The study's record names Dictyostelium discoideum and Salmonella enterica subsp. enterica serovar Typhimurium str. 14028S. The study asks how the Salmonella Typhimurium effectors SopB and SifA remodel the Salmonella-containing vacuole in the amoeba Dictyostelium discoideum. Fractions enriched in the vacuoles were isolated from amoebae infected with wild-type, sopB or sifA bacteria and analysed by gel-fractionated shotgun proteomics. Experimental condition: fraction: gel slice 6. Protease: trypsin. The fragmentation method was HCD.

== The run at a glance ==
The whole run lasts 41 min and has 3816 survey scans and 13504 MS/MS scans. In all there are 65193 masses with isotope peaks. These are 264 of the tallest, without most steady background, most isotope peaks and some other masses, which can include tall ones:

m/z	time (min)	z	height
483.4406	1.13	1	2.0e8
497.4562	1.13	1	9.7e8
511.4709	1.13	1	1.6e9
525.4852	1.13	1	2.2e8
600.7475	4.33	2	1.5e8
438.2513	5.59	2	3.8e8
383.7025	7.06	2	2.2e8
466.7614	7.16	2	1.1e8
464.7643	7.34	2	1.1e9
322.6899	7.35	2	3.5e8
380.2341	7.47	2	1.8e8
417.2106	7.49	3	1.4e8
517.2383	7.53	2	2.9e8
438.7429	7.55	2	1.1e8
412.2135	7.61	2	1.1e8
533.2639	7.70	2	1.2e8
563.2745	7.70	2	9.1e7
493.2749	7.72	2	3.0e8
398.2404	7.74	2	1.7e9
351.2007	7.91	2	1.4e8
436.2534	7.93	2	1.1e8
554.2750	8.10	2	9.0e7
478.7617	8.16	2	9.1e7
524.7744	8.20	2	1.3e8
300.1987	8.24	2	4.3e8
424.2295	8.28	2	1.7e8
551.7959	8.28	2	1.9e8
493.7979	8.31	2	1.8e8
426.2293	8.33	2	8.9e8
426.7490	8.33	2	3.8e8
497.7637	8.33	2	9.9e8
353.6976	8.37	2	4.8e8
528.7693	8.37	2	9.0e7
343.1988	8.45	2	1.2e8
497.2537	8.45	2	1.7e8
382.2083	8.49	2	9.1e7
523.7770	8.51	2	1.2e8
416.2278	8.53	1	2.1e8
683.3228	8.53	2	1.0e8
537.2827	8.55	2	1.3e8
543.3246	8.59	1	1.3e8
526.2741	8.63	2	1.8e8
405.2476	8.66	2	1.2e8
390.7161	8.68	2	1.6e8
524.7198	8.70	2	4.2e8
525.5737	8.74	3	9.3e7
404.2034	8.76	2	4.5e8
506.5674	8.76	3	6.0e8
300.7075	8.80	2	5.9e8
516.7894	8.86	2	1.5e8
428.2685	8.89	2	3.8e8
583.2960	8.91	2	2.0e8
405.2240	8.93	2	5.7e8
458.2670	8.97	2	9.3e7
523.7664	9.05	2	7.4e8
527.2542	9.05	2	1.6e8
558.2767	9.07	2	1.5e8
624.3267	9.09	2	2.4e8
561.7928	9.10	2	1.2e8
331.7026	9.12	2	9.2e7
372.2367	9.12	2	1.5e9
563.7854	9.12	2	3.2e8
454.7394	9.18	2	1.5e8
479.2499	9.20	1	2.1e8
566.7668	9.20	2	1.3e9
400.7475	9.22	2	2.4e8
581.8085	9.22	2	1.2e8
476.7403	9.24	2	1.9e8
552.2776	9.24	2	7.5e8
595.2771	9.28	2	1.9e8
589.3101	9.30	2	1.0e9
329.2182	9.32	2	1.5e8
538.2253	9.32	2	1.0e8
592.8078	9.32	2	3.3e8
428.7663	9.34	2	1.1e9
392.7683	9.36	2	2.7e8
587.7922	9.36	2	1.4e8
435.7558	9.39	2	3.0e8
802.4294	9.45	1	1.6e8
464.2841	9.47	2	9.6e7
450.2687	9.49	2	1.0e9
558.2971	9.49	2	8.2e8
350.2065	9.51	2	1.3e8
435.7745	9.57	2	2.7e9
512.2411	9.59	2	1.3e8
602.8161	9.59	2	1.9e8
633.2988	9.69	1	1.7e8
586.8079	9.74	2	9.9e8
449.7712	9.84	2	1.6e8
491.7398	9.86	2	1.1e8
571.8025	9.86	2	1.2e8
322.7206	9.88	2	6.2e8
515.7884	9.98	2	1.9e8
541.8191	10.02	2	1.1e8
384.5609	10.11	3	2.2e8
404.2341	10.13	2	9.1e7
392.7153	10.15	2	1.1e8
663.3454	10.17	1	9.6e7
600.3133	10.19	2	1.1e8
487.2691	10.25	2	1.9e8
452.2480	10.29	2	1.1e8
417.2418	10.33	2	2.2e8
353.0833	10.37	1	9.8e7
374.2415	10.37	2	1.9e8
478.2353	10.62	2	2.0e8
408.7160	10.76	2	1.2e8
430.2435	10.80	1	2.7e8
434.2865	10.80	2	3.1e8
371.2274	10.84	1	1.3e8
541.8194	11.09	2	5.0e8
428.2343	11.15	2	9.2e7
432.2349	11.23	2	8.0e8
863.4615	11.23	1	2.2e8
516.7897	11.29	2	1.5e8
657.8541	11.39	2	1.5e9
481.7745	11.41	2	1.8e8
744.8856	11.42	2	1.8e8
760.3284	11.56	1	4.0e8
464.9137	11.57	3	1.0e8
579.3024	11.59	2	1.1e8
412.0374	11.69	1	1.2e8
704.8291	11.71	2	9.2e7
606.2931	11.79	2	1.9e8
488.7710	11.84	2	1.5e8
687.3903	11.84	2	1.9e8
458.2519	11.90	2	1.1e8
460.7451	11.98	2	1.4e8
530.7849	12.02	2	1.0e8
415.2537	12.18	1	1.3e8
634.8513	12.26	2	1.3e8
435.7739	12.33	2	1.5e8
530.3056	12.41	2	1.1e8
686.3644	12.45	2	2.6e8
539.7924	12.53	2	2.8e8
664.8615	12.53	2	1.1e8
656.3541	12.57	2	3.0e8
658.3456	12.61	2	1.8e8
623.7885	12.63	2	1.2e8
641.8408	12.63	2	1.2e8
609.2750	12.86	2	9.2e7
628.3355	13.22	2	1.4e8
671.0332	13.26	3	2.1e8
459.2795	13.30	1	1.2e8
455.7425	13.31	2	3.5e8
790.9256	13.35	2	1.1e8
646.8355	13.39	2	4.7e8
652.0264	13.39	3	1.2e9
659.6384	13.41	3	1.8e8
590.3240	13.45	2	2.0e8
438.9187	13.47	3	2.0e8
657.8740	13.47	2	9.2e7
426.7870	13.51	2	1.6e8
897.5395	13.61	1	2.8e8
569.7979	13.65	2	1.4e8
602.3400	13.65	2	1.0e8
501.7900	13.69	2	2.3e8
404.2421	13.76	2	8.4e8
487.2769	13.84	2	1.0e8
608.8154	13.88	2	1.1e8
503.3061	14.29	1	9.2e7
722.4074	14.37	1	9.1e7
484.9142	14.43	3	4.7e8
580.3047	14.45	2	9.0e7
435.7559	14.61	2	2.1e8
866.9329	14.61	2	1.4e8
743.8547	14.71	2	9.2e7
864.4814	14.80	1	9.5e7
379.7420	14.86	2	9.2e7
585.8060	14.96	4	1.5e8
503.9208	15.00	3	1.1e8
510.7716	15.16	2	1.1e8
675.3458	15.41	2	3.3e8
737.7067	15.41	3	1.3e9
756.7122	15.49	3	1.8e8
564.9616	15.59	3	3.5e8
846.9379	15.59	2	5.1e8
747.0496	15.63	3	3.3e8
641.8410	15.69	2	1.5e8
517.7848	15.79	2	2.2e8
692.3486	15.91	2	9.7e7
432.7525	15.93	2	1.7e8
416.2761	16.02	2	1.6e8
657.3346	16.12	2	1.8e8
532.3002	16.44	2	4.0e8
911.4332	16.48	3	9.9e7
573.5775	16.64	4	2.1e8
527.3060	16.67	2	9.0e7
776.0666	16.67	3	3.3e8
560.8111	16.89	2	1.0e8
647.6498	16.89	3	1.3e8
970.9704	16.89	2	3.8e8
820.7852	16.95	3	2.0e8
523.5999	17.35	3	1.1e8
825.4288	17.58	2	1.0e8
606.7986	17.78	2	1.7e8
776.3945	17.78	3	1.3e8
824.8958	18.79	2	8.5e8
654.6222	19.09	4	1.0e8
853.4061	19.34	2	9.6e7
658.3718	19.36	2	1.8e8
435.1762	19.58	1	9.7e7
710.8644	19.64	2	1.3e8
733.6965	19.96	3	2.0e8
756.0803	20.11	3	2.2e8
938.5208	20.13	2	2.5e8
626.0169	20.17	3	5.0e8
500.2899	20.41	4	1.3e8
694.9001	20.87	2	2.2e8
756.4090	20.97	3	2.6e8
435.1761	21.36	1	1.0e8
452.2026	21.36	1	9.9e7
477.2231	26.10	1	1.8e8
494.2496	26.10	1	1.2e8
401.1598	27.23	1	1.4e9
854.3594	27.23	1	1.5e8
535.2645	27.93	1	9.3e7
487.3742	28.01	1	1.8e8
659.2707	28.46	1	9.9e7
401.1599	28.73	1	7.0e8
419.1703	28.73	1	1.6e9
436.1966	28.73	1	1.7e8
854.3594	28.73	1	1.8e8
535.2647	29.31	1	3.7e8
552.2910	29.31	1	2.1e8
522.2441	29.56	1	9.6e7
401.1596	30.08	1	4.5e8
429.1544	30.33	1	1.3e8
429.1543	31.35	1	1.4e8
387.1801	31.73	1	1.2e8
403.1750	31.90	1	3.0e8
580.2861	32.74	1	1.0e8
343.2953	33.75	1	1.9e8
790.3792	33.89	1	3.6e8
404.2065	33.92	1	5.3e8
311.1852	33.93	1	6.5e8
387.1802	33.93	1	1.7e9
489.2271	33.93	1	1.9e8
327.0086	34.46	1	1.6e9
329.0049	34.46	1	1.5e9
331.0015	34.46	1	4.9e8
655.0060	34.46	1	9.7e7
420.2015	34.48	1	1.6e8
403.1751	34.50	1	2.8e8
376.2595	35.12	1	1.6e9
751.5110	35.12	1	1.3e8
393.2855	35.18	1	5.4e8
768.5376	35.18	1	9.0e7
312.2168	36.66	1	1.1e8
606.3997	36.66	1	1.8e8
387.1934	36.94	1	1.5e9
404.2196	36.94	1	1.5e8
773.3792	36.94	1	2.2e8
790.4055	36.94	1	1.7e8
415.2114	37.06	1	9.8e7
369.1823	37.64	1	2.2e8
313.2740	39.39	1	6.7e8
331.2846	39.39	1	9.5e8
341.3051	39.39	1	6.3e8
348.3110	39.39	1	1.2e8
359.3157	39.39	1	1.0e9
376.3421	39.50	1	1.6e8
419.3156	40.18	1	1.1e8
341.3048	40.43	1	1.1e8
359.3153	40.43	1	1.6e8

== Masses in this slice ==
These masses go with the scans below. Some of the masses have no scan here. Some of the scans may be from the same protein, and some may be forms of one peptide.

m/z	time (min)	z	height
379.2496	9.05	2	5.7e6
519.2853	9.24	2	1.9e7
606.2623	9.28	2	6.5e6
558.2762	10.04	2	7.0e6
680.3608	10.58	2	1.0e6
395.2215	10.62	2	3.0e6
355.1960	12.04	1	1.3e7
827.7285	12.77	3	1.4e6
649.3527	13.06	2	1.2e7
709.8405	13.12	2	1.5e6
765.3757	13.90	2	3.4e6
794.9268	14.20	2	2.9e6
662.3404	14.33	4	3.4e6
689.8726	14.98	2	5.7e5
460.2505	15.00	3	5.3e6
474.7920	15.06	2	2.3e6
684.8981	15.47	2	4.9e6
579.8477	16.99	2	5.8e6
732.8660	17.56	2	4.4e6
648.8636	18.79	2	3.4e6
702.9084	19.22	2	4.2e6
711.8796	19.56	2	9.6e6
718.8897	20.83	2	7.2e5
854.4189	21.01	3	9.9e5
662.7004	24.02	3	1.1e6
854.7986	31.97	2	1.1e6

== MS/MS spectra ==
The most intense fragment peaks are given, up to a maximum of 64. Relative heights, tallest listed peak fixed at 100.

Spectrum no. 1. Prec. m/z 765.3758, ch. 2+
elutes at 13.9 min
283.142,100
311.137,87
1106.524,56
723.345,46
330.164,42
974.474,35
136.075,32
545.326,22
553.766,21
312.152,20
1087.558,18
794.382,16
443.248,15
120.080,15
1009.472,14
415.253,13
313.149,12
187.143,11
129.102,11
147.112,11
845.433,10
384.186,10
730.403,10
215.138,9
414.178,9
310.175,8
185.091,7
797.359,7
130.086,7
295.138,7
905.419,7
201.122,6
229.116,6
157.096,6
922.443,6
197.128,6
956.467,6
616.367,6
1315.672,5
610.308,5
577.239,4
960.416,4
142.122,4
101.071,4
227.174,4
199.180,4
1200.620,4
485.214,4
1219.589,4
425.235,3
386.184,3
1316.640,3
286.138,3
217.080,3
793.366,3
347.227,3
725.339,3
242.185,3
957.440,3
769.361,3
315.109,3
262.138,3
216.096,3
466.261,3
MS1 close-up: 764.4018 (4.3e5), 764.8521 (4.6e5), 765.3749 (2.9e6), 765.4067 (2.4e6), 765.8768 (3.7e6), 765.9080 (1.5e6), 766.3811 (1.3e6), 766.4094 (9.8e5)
Assignments:
| m/z | ion |
|---|---|
| 147.112 | y(1) |
| 310.175 | y(2) |
| 466.261 | y(4) |
| 723.345 | y(6) |
| 794.382 | y(7) |
| 922.443 | y(8) |
| 1009.472 | y(9) |
| 1106.524 | y(10) |
| 553.766 | y(10)²⁺ |
| 610.308 | y(11)²⁺ |
| 311.137 | b(2) |
| 129.102 | y(1)-H2O |
| 130.086 | y(1)-NH3 |
| 905.419 | y(8)-NH3 |
| 283.142 | a(2) |
| 157.096 | int. GV |
| 185.091 | int. PS |
| 216.096 | int. SQ |
| 295.138 | int. PSQ-H2O |
| 313.149 | int. PSQ |
| 315.109 | int. PC[Carbamidomethyl]G |
| 384.186 | int. PSQA |
| 414.178 | int. PC[Carbamidomethyl]GV |
| 577.239 | int. PC[Carbamidomethyl]GVY |
| 101.071 | imm(Q) |
| 120.080 | imm(F) |
| 136.075 | imm(Y) |
First choice: YFIPSQAPC[Carbamidomethyl]GVYK
Match confidence: 99%

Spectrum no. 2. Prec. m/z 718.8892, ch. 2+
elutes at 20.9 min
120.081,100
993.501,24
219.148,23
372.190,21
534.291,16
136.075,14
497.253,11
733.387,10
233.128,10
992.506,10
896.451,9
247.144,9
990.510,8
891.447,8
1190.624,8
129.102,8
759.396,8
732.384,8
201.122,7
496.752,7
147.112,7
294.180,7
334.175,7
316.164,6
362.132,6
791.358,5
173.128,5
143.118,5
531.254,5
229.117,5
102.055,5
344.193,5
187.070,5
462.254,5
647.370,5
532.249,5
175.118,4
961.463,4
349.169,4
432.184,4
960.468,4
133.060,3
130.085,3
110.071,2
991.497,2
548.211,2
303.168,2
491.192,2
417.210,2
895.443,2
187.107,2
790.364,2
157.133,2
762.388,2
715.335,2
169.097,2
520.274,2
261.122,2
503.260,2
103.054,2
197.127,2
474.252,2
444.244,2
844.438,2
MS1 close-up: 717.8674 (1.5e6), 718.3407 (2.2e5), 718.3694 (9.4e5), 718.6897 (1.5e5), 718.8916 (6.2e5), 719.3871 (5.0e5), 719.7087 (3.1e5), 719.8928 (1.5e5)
Assignments:
| m/z | ion |
|---|---|
| 147.112 | y(1) |
| 294.180 | y(2) |
| 534.291 | y(4) |
| 647.370 | y(5) |
| 891.447 | y(7) |
| 990.510 | y(8) |
| 1190.624 | y(10) |
| 247.144 | b(2) |
| 334.175 | b(3) |
| 129.102 | y(1)-H2O |
| 130.085 | y(1)-NH3 |
| 316.164 | b(3)-H2O |
| 219.148 | a(2) |
| 169.097 | int. VS-H2O |
| 173.128 | int. SI-CO |
| 187.107 | int. VS |
| 201.122 | int. SI |
| 229.117 | int. VE |
| 102.055 | imm(E) |
| 120.081 | imm(F) |
First choice: FVSIVEDLPE[Methyl]FK
Match confidence: 85%

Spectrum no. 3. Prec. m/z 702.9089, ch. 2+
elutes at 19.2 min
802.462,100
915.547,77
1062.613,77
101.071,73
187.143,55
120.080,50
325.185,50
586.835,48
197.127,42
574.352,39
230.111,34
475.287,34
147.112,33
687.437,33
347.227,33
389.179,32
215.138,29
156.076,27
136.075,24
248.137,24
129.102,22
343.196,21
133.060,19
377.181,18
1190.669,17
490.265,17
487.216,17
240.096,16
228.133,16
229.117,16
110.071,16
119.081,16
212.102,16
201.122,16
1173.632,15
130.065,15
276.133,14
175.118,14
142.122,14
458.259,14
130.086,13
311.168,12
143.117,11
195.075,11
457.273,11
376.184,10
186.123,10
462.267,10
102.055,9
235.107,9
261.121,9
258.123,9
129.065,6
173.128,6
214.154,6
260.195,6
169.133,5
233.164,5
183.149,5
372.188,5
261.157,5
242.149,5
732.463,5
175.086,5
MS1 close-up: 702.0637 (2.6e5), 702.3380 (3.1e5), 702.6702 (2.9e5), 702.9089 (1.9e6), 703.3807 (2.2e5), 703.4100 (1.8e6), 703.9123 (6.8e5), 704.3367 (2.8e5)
Assignments:
| m/z | ion |
|---|---|
| 147.112 | y(1) |
| 260.195 | y(2) |
| 347.227 | y(3) |
| 475.287 | y(4) |
| 574.352 | y(5) |
| 687.437 | y(6) |
| 802.462 | y(7) |
| 915.547 | y(8) |
| 1062.613 | y(9) |
| 1190.669 | y(10) |
| 215.138 | b(2) |
| 343.196 | b(3) |
| 490.265 | b(4) |
| 129.102 | y(1)-H2O |
| 130.086 | y(1)-NH3 |
| 457.273 | y(4)-H2O |
| 458.259 | y(4)-NH3 |
| 586.835 | y(10)-H2O²⁺ |
| 197.127 | b(2)-H2O |
| 325.185 | b(3)-H2O |
| 187.143 | a(2) |
| 462.267 | a(4) |
| 173.128 | int. SI-CO |
| 201.122 | int. SI |
| 212.102 | int. TQ-H2O |
| 228.133 | int. VQ |
| 229.117 | int. ID |
| 230.111 | int. TQ |
| 233.164 | int. FI-CO |
| 248.137 | int. QF-CO |
| 261.157 | int. FI |
| 276.133 | int. QF |
| 376.184 | int. FID |
| 377.181 | int. TQF |
| 101.071 | imm(Q) |
| 120.080 | imm(F) |
First choice: LTQFIDIVQSIK
Match confidence: 99%

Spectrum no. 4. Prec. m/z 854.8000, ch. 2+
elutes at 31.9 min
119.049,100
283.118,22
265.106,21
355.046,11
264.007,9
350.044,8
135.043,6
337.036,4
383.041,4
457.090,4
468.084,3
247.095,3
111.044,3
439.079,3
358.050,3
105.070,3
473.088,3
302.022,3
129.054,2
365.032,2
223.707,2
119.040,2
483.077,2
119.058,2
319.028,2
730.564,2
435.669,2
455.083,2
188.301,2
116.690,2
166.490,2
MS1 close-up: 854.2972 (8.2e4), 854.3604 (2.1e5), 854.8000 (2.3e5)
Assignments: no assignments
First choice: not identified

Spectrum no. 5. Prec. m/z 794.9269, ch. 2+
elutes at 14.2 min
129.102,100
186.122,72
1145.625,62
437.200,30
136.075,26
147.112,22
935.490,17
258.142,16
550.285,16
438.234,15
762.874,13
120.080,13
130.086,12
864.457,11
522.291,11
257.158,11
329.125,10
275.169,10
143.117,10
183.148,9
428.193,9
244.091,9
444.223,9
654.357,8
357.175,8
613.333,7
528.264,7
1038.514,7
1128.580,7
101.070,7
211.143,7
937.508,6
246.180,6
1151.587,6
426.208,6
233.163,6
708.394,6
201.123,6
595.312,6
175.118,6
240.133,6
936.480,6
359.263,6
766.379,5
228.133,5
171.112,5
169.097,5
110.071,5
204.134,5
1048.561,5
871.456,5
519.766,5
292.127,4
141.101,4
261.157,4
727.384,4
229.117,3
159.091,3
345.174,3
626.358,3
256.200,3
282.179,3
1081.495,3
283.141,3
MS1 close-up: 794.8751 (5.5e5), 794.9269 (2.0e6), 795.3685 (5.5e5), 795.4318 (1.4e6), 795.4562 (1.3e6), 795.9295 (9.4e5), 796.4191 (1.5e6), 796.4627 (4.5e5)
Assignments:
| m/z | ion |
|---|---|
| 147.112 | y(1) |
| 275.169 | y(2) |
| 438.234 | y(3) |
| 864.457 | y(7) |
| 935.490 | y(8) |
| 1048.561 | y(9) |
| 1145.625 | y(10) |
| 444.223 | b(4) |
| 654.357 | b(6) |
| 519.766 | b(10)²⁺ |
| 129.102 | y(1)-H2O |
| 130.086 | y(1)-NH3 |
| 257.158 | y(2)-H2O |
| 258.142 | y(2)-NH3 |
| 426.208 | b(4)-H2O |
| 626.358 | a(6) |
| 282.179 | int. PLA |
| 595.312 | int. PLAANQ |
| 101.070 | imm(Q) |
| 120.080 | imm(F) |
| 136.075 | imm(Y) |
First choice: [Gln->pyro-Glu]-QFGKPLAANQLYQK
Match confidence: 99%

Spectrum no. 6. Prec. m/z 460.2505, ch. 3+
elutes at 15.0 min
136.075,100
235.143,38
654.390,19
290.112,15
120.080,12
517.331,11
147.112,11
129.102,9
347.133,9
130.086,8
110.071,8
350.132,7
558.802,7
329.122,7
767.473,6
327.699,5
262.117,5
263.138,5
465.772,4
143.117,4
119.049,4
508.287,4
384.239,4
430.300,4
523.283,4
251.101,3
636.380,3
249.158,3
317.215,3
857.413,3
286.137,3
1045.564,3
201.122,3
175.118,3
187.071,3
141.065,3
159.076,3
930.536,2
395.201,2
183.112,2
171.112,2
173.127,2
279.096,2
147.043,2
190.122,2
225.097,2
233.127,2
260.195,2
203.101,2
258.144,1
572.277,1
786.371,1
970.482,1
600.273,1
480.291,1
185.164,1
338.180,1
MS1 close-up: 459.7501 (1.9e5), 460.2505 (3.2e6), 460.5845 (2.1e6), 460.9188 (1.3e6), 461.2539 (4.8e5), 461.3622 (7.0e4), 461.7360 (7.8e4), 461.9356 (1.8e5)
Assignments:
| m/z | ion |
|---|---|
| 147.112 | y(1) |
| 260.195 | y(2) |
| 317.215 | y(3) |
| 430.300 | y(4) |
| 517.331 | y(5) |
| 654.390 | y(6) |
| 327.699 | y(6)²⁺ |
| 767.473 | y(7) |
| 384.239 | y(7)²⁺ |
| 930.536 | y(8) |
| 465.772 | y(8)²⁺ |
| 1045.564 | y(9) |
| 523.283 | y(9)²⁺ |
| 558.802 | y(10)²⁺ |
| 263.138 | b(2) |
| 129.102 | y(1)-H2O |
| 130.086 | y(1)-NH3 |
| 636.380 | y(6)-H2O |
| 235.143 | a(2) |
| 143.117 | int. VA-CO |
| 159.076 | int. AD-CO |
| 171.112 | int. VA |
| 173.127 | int. SL-CO |
| 183.112 | int. SL-H2O |
| 187.071 | int. AD |
| 201.122 | int. SL |
| 225.097 | int. HS |
| 251.101 | int. DY-CO |
| 258.144 | int. SLG |
| 279.096 | int. DY |
| 286.137 | int. VAD |
| 338.180 | int. IHS |
| 350.132 | int. ADY |
| 395.201 | int. HSLG |
| 110.071 | imm(H) |
| 136.075 | imm(Y) |
First choice: YVADYIHSLGLK
Match confidence: 99%

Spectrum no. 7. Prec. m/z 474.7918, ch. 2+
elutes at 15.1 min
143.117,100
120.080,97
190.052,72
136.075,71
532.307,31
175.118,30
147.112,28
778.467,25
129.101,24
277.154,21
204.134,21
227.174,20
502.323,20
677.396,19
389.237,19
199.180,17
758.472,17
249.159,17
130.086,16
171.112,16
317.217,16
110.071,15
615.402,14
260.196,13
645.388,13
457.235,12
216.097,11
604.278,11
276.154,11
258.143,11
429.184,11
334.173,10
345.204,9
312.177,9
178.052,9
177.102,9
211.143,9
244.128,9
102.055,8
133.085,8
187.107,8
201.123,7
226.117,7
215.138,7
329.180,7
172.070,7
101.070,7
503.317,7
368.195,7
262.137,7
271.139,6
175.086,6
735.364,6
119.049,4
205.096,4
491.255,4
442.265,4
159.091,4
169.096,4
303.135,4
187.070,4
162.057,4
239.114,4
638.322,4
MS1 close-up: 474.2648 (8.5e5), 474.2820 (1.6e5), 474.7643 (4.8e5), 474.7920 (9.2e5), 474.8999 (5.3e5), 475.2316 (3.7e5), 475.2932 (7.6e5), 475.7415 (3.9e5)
Assignments:
| m/z | ion |
|---|---|
| 147.112 | y(1) |
| 276.154 | y(2) |
| 389.237 | y(3) |
| 502.323 | y(4) |
| 615.402 | y(5) |
| 778.467 | y(6) |
| 171.112 | b(2) |
| 334.173 | b(3) |
| 129.101 | y(1)-H2O |
| 130.086 | y(1)-NH3 |
| 258.143 | y(2)-H2O |
| 143.117 | a(2) |
| 503.317 | int. IYLI |
| 102.055 | imm(E) |
| 136.075 | imm(Y) |
First choice: GIYLILEK
Match confidence: 99%

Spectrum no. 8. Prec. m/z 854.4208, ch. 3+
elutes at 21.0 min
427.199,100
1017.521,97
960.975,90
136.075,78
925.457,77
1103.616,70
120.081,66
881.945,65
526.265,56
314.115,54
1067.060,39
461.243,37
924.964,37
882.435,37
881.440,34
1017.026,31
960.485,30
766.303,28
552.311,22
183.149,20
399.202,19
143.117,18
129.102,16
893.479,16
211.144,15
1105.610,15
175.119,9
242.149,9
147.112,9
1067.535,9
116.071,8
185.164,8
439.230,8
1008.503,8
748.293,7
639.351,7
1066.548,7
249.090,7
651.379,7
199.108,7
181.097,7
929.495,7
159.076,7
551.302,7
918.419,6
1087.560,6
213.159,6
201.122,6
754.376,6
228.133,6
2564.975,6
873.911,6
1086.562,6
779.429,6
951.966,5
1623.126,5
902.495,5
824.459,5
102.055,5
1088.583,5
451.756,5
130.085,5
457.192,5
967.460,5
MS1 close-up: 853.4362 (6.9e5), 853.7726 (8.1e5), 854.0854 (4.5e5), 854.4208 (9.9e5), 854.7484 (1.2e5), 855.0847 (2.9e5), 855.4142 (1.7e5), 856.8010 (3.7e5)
Assignments:
| m/z | ion |
|---|---|
| 175.119 | y(1) |
| 439.230 | y(3) |
| 552.311 | y(4) |
| 651.379 | y(5) |
| 779.429 | y(6) |
| 893.479 | y(7) |
| 1103.616 | y(9) |
| 249.090 | b(2) |
| 766.303 | b(7) |
| 748.293 | b(7)-H2O |
| 399.202 | int. PGFP |
| 102.055 | imm(E) |
| 120.081 | imm(F) |
| 136.075 | imm(Y) |
First choice: TM[Oxidation]ESPGFPTLESYPLNQVITYR as its M+2 isotope
Match confidence: 90%

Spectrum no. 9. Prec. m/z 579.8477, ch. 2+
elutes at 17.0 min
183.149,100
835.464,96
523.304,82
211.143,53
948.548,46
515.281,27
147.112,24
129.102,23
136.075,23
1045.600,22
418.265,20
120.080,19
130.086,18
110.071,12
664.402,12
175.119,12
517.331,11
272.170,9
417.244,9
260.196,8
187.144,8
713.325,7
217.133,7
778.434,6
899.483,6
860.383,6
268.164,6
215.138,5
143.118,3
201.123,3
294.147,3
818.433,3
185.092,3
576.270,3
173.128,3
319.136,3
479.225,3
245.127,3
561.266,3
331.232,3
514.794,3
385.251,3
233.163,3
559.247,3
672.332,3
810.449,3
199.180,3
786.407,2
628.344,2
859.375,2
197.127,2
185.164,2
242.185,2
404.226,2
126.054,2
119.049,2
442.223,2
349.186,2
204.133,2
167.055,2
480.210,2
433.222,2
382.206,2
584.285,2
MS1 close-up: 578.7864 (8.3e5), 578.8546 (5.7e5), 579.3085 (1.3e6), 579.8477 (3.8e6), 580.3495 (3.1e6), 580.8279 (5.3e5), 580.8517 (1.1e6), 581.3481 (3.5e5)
Assignments:
| m/z | ion |
|---|---|
| 147.112 | y(1) |
| 260.196 | y(2) |
| 331.232 | y(3) |
| 418.265 | y(4) |
| 517.331 | y(5) |
| 664.402 | y(6) |
| 835.464 | y(8) |
| 948.548 | y(9) |
| 1045.600 | y(10) |
| 523.304 | y(10)²⁺ |
| 211.143 | b(2) |
| 129.102 | y(1)-H2O |
| 130.086 | y(1)-NH3 |
| 242.185 | y(2)-H2O |
| 818.433 | y(8)-NH3 |
| 514.794 | y(10)-NH3²⁺ |
| 810.449 | b(8)-H2O |
| 183.149 | a(2) |
| 268.164 | int. PIG |
| 382.206 | int. PIGN |
| 628.344 | int. PIGNFV |
| 120.080 | imm(F) |
First choice: IPIGNFVSALK
Match confidence: 99%

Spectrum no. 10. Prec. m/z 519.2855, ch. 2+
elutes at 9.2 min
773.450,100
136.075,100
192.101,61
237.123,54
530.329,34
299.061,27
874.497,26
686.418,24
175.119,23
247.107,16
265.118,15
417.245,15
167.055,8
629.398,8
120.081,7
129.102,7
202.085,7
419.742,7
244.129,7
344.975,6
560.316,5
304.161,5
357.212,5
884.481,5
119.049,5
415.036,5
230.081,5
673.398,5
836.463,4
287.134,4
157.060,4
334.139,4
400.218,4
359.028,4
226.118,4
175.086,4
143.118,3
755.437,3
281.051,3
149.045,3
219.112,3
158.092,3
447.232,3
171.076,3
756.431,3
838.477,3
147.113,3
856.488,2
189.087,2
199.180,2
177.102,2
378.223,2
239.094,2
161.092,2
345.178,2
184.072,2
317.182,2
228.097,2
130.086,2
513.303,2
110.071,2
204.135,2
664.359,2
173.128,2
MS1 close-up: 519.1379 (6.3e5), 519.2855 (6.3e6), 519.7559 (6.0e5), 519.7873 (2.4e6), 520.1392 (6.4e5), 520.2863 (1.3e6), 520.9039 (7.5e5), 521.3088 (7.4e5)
Assignments:
| m/z | ion |
|---|---|
| 175.119 | y(1) |
| 304.161 | y(2) |
| 417.245 | y(3) |
| 530.329 | y(4) |
| 629.398 | y(5) |
| 686.418 | y(6) |
| 773.450 | y(7) |
| 874.497 | y(8) |
| 265.118 | b(2) |
| 158.092 | y(1)-NH3 |
| 287.134 | y(2)-NH3 |
| 400.218 | y(3)-NH3 |
| 513.303 | y(4)-NH3 |
| 755.437 | y(7)-H2O |
| 378.223 | y(7)-H2O²⁺ |
| 856.488 | y(8)-H2O |
| 247.107 | b(2)-H2O |
| 334.139 | b(3)-H2O |
| 237.123 | a(2) |
| 161.092 | int. TS-CO |
| 171.076 | int. TS-H2O |
| 189.087 | int. TS |
| 226.118 | int. SGV-H2O |
| 244.129 | int. SGV |
| 345.178 | int. TSGV |
| 357.212 | int. SGVI |
| 136.075 | imm(Y) |
First choice: YTSGVIIER
Match confidence: 99%

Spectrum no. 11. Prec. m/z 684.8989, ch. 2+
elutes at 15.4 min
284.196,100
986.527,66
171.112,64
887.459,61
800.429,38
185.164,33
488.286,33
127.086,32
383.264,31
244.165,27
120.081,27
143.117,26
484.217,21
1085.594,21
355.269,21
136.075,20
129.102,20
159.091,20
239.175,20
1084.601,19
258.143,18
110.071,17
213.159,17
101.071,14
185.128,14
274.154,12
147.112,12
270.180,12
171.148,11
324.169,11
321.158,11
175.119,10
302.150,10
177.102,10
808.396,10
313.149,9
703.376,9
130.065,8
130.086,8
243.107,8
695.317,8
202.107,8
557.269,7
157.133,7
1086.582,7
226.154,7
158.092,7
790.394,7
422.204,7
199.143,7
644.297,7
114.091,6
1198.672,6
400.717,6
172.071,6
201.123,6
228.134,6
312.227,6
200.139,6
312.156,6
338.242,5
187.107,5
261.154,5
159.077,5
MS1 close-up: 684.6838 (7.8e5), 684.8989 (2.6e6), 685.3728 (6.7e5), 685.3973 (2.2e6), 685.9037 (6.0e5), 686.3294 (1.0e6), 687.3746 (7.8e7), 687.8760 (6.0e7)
Assignments:
| m/z | ion |
|---|---|
| 147.112 | y(1) |
| 244.165 | y(2) |
| 488.286 | y(4) |
| 703.376 | y(6) |
| 800.429 | y(7) |
| 400.717 | y(7)²⁺ |
| 887.459 | y(8) |
| 986.527 | y(9) |
| 1085.594 | y(10) |
| 1198.672 | y(11) |
| 171.112 | b(2) |
| 284.196 | b(3) |
| 383.264 | b(4) |
| 129.102 | y(1)-H2O |
| 130.086 | y(1)-NH3 |
| 226.154 | y(2)-H2O |
| 143.117 | a(2) |
| 355.269 | a(4) |
| 157.133 | int. AL-CO |
| 171.148 | int. VV-CO |
| 185.128 | int. AL |
| 185.164 | int. LV-CO |
| 187.107 | int. VS |
| 199.143 | int. VV |
| 213.159 | int. LV |
| 312.227 | int. LVV |
| 313.149 | int. PTN |
| 557.269 | int. PTNPF |
| 120.081 | imm(F) |
First choice: VALVVSPTNPFPK
Match confidence: 99%

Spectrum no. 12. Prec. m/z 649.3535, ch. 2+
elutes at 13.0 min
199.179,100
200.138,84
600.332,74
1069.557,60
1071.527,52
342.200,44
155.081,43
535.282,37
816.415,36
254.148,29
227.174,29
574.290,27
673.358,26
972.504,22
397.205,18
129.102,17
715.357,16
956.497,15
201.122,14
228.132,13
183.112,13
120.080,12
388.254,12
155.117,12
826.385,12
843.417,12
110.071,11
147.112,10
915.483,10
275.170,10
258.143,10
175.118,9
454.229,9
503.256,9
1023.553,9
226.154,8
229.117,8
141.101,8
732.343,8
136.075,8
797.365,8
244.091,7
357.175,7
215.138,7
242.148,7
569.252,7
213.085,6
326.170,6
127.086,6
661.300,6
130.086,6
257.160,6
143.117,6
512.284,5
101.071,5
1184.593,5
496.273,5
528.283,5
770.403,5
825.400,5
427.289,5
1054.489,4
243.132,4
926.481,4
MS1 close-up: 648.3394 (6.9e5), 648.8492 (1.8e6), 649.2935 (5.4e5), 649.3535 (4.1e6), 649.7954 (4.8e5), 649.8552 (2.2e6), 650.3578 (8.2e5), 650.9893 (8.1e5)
Assignments:
| m/z | ion |
|---|---|
| 147.112 | y(1) |
| 275.170 | y(2) |
| 388.254 | y(3) |
| 600.332 | y(5) |
| 715.357 | y(6) |
| 843.417 | y(7) |
| 956.497 | y(8) |
| 1071.527 | y(9) |
| 227.174 | b(2) |
| 342.200 | b(3) |
| 129.102 | y(1)-H2O |
| 130.086 | y(1)-NH3 |
| 257.160 | y(2)-H2O |
| 258.143 | y(2)-NH3 |
| 825.400 | y(7)-H2O |
| 826.385 | y(7)-NH3 |
| 1054.489 | y(9)-NH3 |
| 199.179 | a(2) |
| 326.170 | int. PDI |
| 357.175 | int. DLQ |
| 454.229 | int. LQDP |
| 101.071 | imm(Q) |
First choice: IIDLQDPDIQK
Match confidence: 99%

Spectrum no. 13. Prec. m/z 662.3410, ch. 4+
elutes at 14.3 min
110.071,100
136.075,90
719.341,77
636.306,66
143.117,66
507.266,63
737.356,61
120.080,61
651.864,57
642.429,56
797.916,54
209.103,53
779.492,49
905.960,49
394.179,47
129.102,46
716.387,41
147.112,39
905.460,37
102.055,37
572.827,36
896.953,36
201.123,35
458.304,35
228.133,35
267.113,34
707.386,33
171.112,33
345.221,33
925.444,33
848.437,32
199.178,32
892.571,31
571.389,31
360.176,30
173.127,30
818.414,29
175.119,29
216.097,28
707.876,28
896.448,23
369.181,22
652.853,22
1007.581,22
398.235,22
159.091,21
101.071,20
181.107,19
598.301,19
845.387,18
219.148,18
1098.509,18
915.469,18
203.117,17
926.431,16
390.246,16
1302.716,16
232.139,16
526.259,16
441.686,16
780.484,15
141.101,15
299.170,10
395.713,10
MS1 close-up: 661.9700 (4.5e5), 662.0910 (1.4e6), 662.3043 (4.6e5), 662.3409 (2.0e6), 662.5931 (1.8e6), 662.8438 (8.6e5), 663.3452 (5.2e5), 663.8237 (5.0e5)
Assignments:
| m/z | ion |
|---|---|
| 175.119 | y(1) |
| 232.139 | y(2) |
| 345.221 | y(3) |
| 458.304 | y(4) |
| 571.389 | y(5) |
| 642.429 | y(6) |
| 779.492 | y(7) |
| 390.246 | y(7)²⁺ |
| 892.571 | y(8) |
| 1007.581 | y(9) |
| 572.827 | y(10)²⁺ |
| 1302.716 | y(12) |
| 651.864 | y(12)²⁺ |
| 716.387 | y(13)²⁺ |
| 797.916 | y(14)²⁺ |
| 848.437 | y(15)²⁺ |
| 905.460 | y(16)²⁺ |
| 209.103 | b(2) |
| 394.179 | b(4) |
| 507.266 | b(5) |
| 636.306 | b(6) |
| 737.356 | b(7) |
| 369.181 | b(7)²⁺ |
| 526.259 | b(10)²⁺ |
| 707.386 | y(13)-H2O²⁺ |
| 707.876 | y(13)-NH3²⁺ |
| 896.448 | y(16)-H2O²⁺ |
| 896.953 | y(16)-NH3²⁺ |
| 719.341 | b(7)-H2O |
| 360.176 | b(7)-H2O²⁺ |
| 818.414 | b(8)-H2O |
| 181.107 | a(2) |
| 143.117 | int. LG-CO |
| 171.112 | int. LG |
| 173.127 | int. TV-CO |
| 201.123 | int. TV |
| 216.097 | int. NT |
| 228.133 | int. NL |
| 299.170 | int. ANL |
| 102.055 | imm(E) |
| 110.071 | imm(H) |
| 136.075 | imm(Y) |
| 905.960 | y(16)²⁺ isotope |
First choice: HAANLETVNTYEGTHDIHALILGR as its M+1 isotope
Match confidence: 99%

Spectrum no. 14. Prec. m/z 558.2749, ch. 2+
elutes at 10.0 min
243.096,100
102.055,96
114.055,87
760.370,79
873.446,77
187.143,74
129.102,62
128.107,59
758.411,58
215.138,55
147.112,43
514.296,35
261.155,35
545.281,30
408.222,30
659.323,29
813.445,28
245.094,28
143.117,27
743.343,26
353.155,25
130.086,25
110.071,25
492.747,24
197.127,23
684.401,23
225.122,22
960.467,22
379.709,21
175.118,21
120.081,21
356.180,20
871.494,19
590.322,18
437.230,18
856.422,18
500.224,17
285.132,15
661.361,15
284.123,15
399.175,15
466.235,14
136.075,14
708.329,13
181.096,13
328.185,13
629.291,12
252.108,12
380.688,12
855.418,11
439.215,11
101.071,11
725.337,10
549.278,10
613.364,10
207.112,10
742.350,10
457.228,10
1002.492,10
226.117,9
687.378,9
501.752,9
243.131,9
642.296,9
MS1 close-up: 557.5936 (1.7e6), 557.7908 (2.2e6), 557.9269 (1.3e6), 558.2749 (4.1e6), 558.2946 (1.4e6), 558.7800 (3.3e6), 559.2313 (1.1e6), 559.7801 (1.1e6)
Assignments:
| m/z | ion |
|---|---|
| 147.112 | y(1) |
| 261.155 | y(2) |
| 408.222 | y(3) |
| 545.281 | y(4) |
| 659.323 | y(5) |
| 760.370 | y(6) |
| 380.688 | y(6)²⁺ |
| 873.446 | y(7) |
| 437.230 | y(7)²⁺ |
| 1002.492 | y(8) |
| 501.752 | y(8)²⁺ |
| 114.055 | b(1) |
| 243.096 | b(2) |
| 356.180 | b(3) |
| 457.228 | b(4) |
| 708.329 | b(6) |
| 129.102 | y(1)-H2O |
| 130.086 | y(1)-NH3 |
| 642.296 | y(5)-NH3 |
| 743.343 | y(6)-NH3 |
| 856.422 | y(7)-NH3 |
| 492.747 | y(8)-H2O²⁺ |
| 439.215 | b(4)-H2O |
| 328.185 | a(3) |
| 187.143 | int. LT-CO |
| 197.127 | int. LT-H2O |
| 215.138 | int. LT |
| 225.122 | int. EL-H2O |
| 243.131 | int. EL |
| 252.108 | int. NH |
| 285.132 | int. HF |
| 353.155 | int. TNH |
| 399.175 | int. NHF |
| 500.224 | int. TNHF |
| 102.055 | imm(E) |
| 110.071 | imm(H) |
| 120.081 | imm(F) |
First choice: [Acetyl]-AELTNHFNK
Match confidence: 99%

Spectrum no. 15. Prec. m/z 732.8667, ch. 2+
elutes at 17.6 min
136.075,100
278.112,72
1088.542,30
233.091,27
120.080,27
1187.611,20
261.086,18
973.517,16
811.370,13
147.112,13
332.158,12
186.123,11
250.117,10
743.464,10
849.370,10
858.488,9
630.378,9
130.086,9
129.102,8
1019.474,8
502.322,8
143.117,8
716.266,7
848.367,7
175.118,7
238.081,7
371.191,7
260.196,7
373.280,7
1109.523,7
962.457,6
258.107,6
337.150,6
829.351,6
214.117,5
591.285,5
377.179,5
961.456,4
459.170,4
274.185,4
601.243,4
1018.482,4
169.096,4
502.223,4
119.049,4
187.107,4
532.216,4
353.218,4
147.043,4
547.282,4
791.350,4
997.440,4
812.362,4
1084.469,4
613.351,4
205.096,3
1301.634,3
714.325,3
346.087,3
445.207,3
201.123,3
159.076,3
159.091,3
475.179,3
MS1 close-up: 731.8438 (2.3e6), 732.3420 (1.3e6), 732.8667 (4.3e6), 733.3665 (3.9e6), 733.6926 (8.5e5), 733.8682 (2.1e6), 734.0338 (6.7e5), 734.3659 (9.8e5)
Assignments:
| m/z | ion |
|---|---|
| 147.112 | y(1) |
| 260.196 | y(2) |
| 373.280 | y(3) |
| 502.322 | y(4) |
| 630.378 | y(5) |
| 743.464 | y(6) |
| 858.488 | y(7) |
| 973.517 | y(8) |
| 1088.542 | y(9) |
| 1187.611 | y(10) |
| 278.112 | b(2) |
| 377.179 | b(3) |
| 129.102 | y(1)-H2O |
| 130.086 | y(1)-NH3 |
| 613.351 | y(5)-NH3 |
| 261.086 | b(2)-NH3 |
| 475.179 | b(4)-NH3 |
| 250.117 | a(2) |
| 186.123 | int. NV-CO |
| 214.117 | int. NV |
| 258.107 | int. QE |
| 346.087 | int. DDD |
| 371.191 | int. IQE |
| 459.170 | int. DDDI |
| 136.075 | imm(Y) |
First choice: YNVDDDIQELIK
Match confidence: 99%

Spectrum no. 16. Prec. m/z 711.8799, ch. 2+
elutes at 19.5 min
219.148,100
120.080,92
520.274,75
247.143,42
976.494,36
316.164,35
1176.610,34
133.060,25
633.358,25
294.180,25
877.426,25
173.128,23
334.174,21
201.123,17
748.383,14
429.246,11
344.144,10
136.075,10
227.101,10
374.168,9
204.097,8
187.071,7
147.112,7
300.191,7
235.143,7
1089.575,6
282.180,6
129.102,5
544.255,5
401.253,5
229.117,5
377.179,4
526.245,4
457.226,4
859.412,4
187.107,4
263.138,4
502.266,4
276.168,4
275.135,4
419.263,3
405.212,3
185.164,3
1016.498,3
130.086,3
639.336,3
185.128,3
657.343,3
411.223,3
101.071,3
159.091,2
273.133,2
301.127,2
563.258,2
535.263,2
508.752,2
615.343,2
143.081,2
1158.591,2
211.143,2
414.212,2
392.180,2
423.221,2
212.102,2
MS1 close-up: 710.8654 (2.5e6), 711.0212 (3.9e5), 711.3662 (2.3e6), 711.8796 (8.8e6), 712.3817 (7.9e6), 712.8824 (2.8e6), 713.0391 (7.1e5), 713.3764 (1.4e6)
Against scan 2, this peptide measures about 14.02 Da lighter. The peaks in common include that scan's b(2), b(3), y(1) and y(2). Moved by the same mass: scan 2's y(4) to 520.274, y(5) to 633.358, y(7) to 877.426, y(8) to 976.494, y(10) to 1176.610.
Assignments:
| m/z | ion |
|---|---|
| 147.112 | y(1) |
| 294.180 | y(2) |
| 423.221 | y(3) |
| 520.274 | y(4) |
| 633.358 | y(5) |
| 748.383 | y(6) |
| 877.426 | y(7) |
| 976.494 | y(8) |
| 1089.575 | y(9) |
| 1176.610 | y(10) |
| 247.143 | b(2) |
| 334.174 | b(3) |
| 129.102 | y(1)-H2O |
| 130.086 | y(1)-NH3 |
| 276.168 | y(2)-H2O |
| 405.212 | y(3)-H2O |
| 502.266 | y(4)-H2O |
| 615.343 | y(5)-H2O |
| 859.412 | y(7)-H2O |
| 1158.591 | y(10)-H2O |
| 316.164 | b(3)-H2O |
| 429.246 | b(4)-H2O |
| 219.148 | a(2) |
| 173.128 | int. SI-CO |
| 187.107 | int. VS |
| 201.123 | int. SI |
| 211.143 | int. LP |
| 227.101 | int. PE |
| 229.117 | int. VE |
| 282.180 | int. VSI-H2O |
| 300.191 | int. VSI |
| 344.144 | int. VED |
| 374.168 | int. PEF |
| 457.226 | int. IVED |
| 120.080 | imm(F) |
First choice: FVSIVEDLPEFK
Match confidence: 99%

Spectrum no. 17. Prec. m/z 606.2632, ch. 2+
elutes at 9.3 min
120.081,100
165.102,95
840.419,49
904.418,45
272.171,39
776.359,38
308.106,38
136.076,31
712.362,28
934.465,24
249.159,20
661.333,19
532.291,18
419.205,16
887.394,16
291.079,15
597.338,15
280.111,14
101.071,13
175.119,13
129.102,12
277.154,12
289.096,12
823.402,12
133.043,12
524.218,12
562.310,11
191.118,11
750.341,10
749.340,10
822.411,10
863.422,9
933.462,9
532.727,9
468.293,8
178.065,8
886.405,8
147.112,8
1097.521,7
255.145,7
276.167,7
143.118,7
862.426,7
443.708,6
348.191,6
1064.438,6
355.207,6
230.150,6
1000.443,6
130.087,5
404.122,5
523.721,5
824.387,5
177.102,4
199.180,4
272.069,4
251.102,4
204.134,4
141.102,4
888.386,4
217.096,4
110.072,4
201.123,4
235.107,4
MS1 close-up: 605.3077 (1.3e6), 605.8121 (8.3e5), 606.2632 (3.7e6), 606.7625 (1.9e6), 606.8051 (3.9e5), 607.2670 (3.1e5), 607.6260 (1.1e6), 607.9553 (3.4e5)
Assignments:
| m/z | ion |
|---|---|
| 175.119 | y(1) |
| 272.171 | y(2) |
| 419.205 | y(3) |
| 532.291 | y(4) |
| 661.333 | y(5) |
| 776.359 | y(6) |
| 904.418 | y(7) |
| 532.727 | y(8)²⁺ |
| 308.106 | b(2) |
| 255.145 | y(2)-NH3 |
| 355.207 | y(3)-CH4SO |
| 468.293 | y(4)-CH4SO |
| 597.338 | y(5)-CH4SO |
| 712.362 | y(6)-CH4SO |
| 840.419 | y(7)-CH4SO |
| 886.405 | y(7)-H2O |
| 887.394 | y(7)-NH3 |
| 443.708 | y(7)-H2O²⁺ |
| 1000.443 | y(8)-CH4SO |
| 523.721 | y(8)-H2O²⁺ |
| 524.218 | y(8)-NH3²⁺ |
| 280.111 | a(2) |
| 289.096 | int. C[Carbamidomethyl]Q |
| 404.122 | int. C[Carbamidomethyl]QD |
| 101.071 | imm(Q) |
| 120.081 | imm(F) |
| 133.043 | imm(C(cam)) |
First choice: FC[Carbamidomethyl]QDELM[Oxidation]PR
Match confidence: 99%

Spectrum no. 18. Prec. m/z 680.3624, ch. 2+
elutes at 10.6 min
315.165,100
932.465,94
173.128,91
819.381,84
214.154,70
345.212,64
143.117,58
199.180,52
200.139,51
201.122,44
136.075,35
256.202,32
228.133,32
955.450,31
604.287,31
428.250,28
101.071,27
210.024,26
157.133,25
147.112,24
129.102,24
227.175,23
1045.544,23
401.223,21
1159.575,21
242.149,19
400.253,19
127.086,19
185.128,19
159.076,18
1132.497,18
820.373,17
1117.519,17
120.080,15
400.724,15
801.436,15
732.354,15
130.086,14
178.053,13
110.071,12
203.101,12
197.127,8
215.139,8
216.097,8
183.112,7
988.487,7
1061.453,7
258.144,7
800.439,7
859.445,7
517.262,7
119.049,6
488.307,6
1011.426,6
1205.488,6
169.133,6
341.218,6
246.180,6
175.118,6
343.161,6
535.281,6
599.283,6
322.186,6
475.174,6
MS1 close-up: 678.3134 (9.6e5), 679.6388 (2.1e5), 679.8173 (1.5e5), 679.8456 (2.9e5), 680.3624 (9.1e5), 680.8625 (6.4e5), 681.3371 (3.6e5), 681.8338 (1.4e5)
Assignments:
| m/z | ion |
|---|---|
| 147.112 | y(1) |
| 345.212 | y(3) |
| 517.262 | y(5) |
| 604.287 | y(6) |
| 732.354 | y(7) |
| 819.381 | y(8) |
| 932.465 | y(9) |
| 1045.544 | y(10) |
| 1159.575 | y(11) |
| 201.122 | b(2) |
| 315.165 | b(3) |
| 428.250 | b(4) |
| 129.102 | y(1)-H2O |
| 130.086 | y(1)-NH3 |
| 183.112 | b(2)-H2O |
| 173.128 | a(2) |
| 400.253 | a(4) |
| 199.180 | int. II-CO |
| 200.139 | int. IN-CO |
| 216.097 | int. SQ |
| 227.175 | int. II |
| 228.133 | int. IN |
| 341.218 | int. INI |
| 101.071 | imm(Q) |
First choice: SINIISQSGDPTK
Match confidence: 99%

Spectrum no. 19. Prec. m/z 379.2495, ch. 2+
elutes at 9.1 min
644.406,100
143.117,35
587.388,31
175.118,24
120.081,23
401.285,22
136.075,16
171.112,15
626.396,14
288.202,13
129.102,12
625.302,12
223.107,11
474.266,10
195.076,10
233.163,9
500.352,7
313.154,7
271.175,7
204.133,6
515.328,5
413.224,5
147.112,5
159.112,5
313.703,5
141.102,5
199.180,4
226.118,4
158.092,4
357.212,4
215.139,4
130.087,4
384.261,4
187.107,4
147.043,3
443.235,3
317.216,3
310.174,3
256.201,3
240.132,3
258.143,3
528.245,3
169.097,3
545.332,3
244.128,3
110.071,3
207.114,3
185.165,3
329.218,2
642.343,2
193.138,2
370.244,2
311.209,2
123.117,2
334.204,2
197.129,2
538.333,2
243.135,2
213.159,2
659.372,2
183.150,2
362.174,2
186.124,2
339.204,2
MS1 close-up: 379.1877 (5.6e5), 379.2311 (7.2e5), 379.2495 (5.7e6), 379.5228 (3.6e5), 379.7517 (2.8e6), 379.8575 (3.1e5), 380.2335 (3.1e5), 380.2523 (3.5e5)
Assignments:
| m/z | ion |
|---|---|
| 175.118 | y(1) |
| 288.202 | y(2) |
| 401.285 | y(3) |
| 500.352 | y(4) |
| 587.388 | y(5) |
| 644.406 | y(6) |
| 171.112 | b(2) |
| 258.143 | b(3) |
| 357.212 | b(4) |
| 158.092 | y(1)-NH3 |
| 271.175 | y(2)-NH3 |
| 384.261 | y(3)-NH3 |
| 626.396 | y(6)-H2O |
| 313.703 | y(6)-H2O²⁺ |
| 240.132 | b(3)-H2O |
| 339.204 | b(4)-H2O |
| 143.117 | a(2) |
| 329.218 | a(4) |
| 370.244 | prec-H2O²⁺ |
| 159.112 | int. SV-CO |
| 169.097 | int. SV-H2O |
| 185.165 | int. VI-CO |
| 187.107 | int. SV |
| 213.159 | int. VI |
| 226.118 | int. GSV-H2O |
| 244.128 | int. GSV |
First choice: IGSVIIR
Match confidence: 98%

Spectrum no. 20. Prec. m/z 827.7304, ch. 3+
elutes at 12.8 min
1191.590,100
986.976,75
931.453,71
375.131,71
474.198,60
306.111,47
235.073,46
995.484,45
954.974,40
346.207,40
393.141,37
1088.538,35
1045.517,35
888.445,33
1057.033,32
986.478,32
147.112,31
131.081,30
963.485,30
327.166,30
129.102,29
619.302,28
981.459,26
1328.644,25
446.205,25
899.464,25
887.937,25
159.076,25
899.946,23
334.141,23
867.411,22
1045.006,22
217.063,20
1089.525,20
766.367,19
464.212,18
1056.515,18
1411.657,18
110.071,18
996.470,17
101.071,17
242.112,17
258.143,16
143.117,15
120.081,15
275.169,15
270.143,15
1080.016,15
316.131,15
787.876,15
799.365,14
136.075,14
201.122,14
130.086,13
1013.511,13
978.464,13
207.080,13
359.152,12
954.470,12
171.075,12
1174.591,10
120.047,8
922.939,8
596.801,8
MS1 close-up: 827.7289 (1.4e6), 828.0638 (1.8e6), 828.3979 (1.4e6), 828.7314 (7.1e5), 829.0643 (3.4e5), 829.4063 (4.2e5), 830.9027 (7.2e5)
Assignments:
| m/z | ion |
|---|---|
| 147.112 | y(1) |
| 275.169 | y(2) |
| 346.207 | y(3) |
| 619.302 | y(6) |
| 766.367 | y(7) |
| 867.411 | y(8) |
| 981.459 | y(9) |
| 1191.590 | y(11) |
| 1328.644 | y(12) |
| 787.876 | y(14)²⁺ |
| 887.937 | y(16)²⁺ |
| 931.453 | y(17)²⁺ |
| 995.484 | y(18)²⁺ |
| 1045.006 | y(19)²⁺ |
| 1088.538 | y(20)²⁺ |
| 159.076 | b(2) |
| 306.111 | b(3) |
| 393.141 | b(4) |
| 129.102 | y(1)-H2O |
| 130.086 | y(1)-NH3 |
| 258.143 | y(2)-NH3 |
| 963.485 | y(18)-CH4SO²⁺ |
| 986.478 | y(18)-H2O²⁺ |
| 986.976 | y(18)-NH3²⁺ |
| 1080.016 | y(20)-NH3²⁺ |
| 242.112 | b(3)-CH4SO |
| 375.131 | b(4)-H2O |
| 474.198 | b(5)-H2O |
| 1089.525 | b(11)-CH4SO |
| 799.365 | b(15)-NH3²⁺ |
| 922.939 | b(17)-H2O²⁺ |
| 131.081 | a(2) |
| 201.122 | int. SL |
| 207.080 | int. M[Oxidation]S-CO |
| 217.063 | int. M[Oxidation]S-H2O |
| 235.073 | int. M[Oxidation]S |
| 316.131 | int. M[Oxidation]SV-H2O |
| 334.141 | int. M[Oxidation]SV |
| 101.071 | imm(Q) |
| 110.071 | imm(H) |
| 120.081 | imm(F) |
| 888.445 | y(16)²⁺ isotope |
| 1045.517 | y(19)²⁺ isotope |
First choice: SAM[Oxidation]SVQSSLVM[Oxidation]HPINTFGTDAQK
Match confidence: 99%

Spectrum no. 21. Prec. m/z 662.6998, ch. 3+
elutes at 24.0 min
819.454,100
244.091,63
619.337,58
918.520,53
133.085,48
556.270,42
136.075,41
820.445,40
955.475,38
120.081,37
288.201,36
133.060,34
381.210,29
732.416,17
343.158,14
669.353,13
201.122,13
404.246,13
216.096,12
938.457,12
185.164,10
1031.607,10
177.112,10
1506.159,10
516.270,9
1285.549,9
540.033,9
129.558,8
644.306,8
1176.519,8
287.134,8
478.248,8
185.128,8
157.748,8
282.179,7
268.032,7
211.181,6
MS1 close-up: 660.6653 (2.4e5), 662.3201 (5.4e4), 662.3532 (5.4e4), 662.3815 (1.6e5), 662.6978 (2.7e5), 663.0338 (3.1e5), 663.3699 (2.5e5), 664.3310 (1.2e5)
Assignments:
| m/z | ion |
|---|---|
| 404.246 | y(4) |
| 619.337 | y(6) |
| 732.416 | y(7) |
| 819.454 | y(8) |
| 918.520 | y(9) |
| 1031.607 | y(10) |
| 244.091 | b(2) |
| 343.158 | b(3) |
| 556.270 | b(5) |
| 669.353 | b(6) |
| 955.475 | b(9) |
| 938.457 | b(9)-NH3 |
| 216.096 | a(2) |
| 185.128 | int. AL |
| 201.122 | int. IS |
| 287.134 | int. SQA |
First choice: DQVNVISQALVSLSQGSLK
Match confidence: 99%

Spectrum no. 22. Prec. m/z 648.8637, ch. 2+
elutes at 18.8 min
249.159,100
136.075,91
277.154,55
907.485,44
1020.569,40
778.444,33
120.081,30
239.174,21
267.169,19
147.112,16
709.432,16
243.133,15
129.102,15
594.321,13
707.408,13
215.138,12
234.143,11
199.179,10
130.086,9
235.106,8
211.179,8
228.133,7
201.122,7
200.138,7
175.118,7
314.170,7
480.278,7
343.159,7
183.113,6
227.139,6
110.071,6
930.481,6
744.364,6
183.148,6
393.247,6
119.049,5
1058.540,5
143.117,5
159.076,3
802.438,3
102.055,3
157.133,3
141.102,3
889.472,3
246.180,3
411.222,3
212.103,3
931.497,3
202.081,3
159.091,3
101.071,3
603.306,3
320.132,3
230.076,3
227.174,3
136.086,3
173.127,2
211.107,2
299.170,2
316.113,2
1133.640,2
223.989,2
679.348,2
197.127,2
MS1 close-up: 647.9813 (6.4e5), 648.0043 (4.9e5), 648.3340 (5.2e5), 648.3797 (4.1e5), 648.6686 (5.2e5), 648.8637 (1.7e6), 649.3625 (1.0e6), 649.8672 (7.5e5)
Assignments:
| m/z | ion |
|---|---|
| 147.112 | y(1) |
| 246.180 | y(2) |
| 393.247 | y(3) |
| 480.278 | y(4) |
| 594.321 | y(5) |
| 707.408 | y(6) |
| 778.444 | y(7) |
| 907.485 | y(8) |
| 1020.569 | y(9) |
| 1133.640 | y(10) |
| 277.154 | b(2) |
| 129.102 | y(1)-H2O |
| 130.086 | y(1)-NH3 |
| 889.472 | y(8)-H2O |
| 249.159 | a(2) |
| 199.179 | int. LI-CO |
| 200.138 | int. IN-CO |
| 202.081 | int. NS |
| 215.138 | int. IE-CO |
| 227.174 | int. LI |
| 228.133 | int. IN |
| 235.106 | int. SF |
| 243.133 | int. IE |
| 299.170 | int. AIN |
| 314.170 | int. IEA |
| 102.055 | imm(E) |
| 120.081 | imm(F) |
| 136.075 | imm(Y) |
First choice: YLIEAINSFVK
Match confidence: 99%

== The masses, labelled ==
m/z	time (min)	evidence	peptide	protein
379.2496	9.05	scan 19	IGSVIIR	dmpA
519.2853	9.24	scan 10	YTSGVIIER	Large ribosomal subunit protein mL46 (Q54G88)
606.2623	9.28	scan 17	FC[Carbamidomethyl]QDELM[Oxidation]PR	gcdh
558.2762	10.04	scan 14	[Acetyl]-AELTNHFNK	pcid2
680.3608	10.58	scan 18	SINIISQSGDPTK	dmpA
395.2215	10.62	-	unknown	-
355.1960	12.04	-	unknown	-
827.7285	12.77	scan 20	SAM[Oxidation]SVQSSLVM[Oxidation]HPINTFGTDAQK	gcdh
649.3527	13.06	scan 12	IIDLQDPDIQK	Large ribosomal subunit protein mL46 (Q54G88)
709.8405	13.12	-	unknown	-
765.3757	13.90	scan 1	YFIPSQAPC[Carbamidomethyl]GVYK	Large ribosomal subunit protein mL46 (Q54G88)
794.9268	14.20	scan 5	[Gln->pyro-Glu]-QFGKPLAANQLYQK	gcdh
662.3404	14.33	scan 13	HAANLETVNTYEGTHDIHALILGR as its M+1 isotope	gcdh
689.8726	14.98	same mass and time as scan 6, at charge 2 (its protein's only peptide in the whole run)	YVADYIHSLGLK	melA (rests on one peptide)
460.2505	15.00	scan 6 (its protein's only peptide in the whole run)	YVADYIHSLGLK	melA (rests on one peptide)
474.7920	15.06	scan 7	GIYLILEK	pcid2
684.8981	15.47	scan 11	VALVVSPTNPFPK	pcid2
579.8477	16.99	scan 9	IPIGNFVSALK	pcid2
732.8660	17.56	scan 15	YNVDDDIQELIK	Large ribosomal subunit protein mL46 (Q54G88)
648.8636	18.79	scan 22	YLIEAINSFVK	pcid2
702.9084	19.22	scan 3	LTQFIDIVQSIK	pcid2
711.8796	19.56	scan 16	FVSIVEDLPEFK	Large ribosomal subunit protein mL46 (Q54G88)
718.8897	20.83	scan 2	FVSIVEDLPE[Methyl]FK	Large ribosomal subunit protein mL46 (Q54G88)
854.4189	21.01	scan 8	TM[Oxidation]ESPGFPTLESYPLNQVITYR as its M+2 isotope	pcid2
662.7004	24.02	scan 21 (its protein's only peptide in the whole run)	DQVNVISQALVSLSQGSLK	L-type lectin-like domain-containing protein (Q8T2J5) (rests on one peptide)
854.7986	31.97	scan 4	unknown	-

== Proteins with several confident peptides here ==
- Scans 1, 2, 10, 12, 15 and 16: 5 peptides of Large ribosomal subunit protein mL46 (DDB_G0290311, Q54G88). These scans cover residues 84-94, 131-139, 172-183 and 275-299 of its 361 residues.
- Scans 3, 7, 8, 9, 11, 14 and 22: 7 peptides of PCI domain-containing protein 2 homolog (pcid2, Q54PX7). These scans cover residues 2-10, 113-123, 225-246, 309-320, 342-349, 371-381 and 414-426 of its 430 residues.
- Scans 5, 13, 17 and 20: 4 peptides of Glutaryl-CoA dehydrogenase, mitochondrial (gcdh, Q54R47). These scans cover residues 63-71, 126-148, 307-320 and 389-412 of its 420 residues.
- Scans 18 and 19: 2 peptides of Transmembrane protein (dmpA, Q86I19). These scans cover residues 203-209 and 274-286 of its 1686 residues.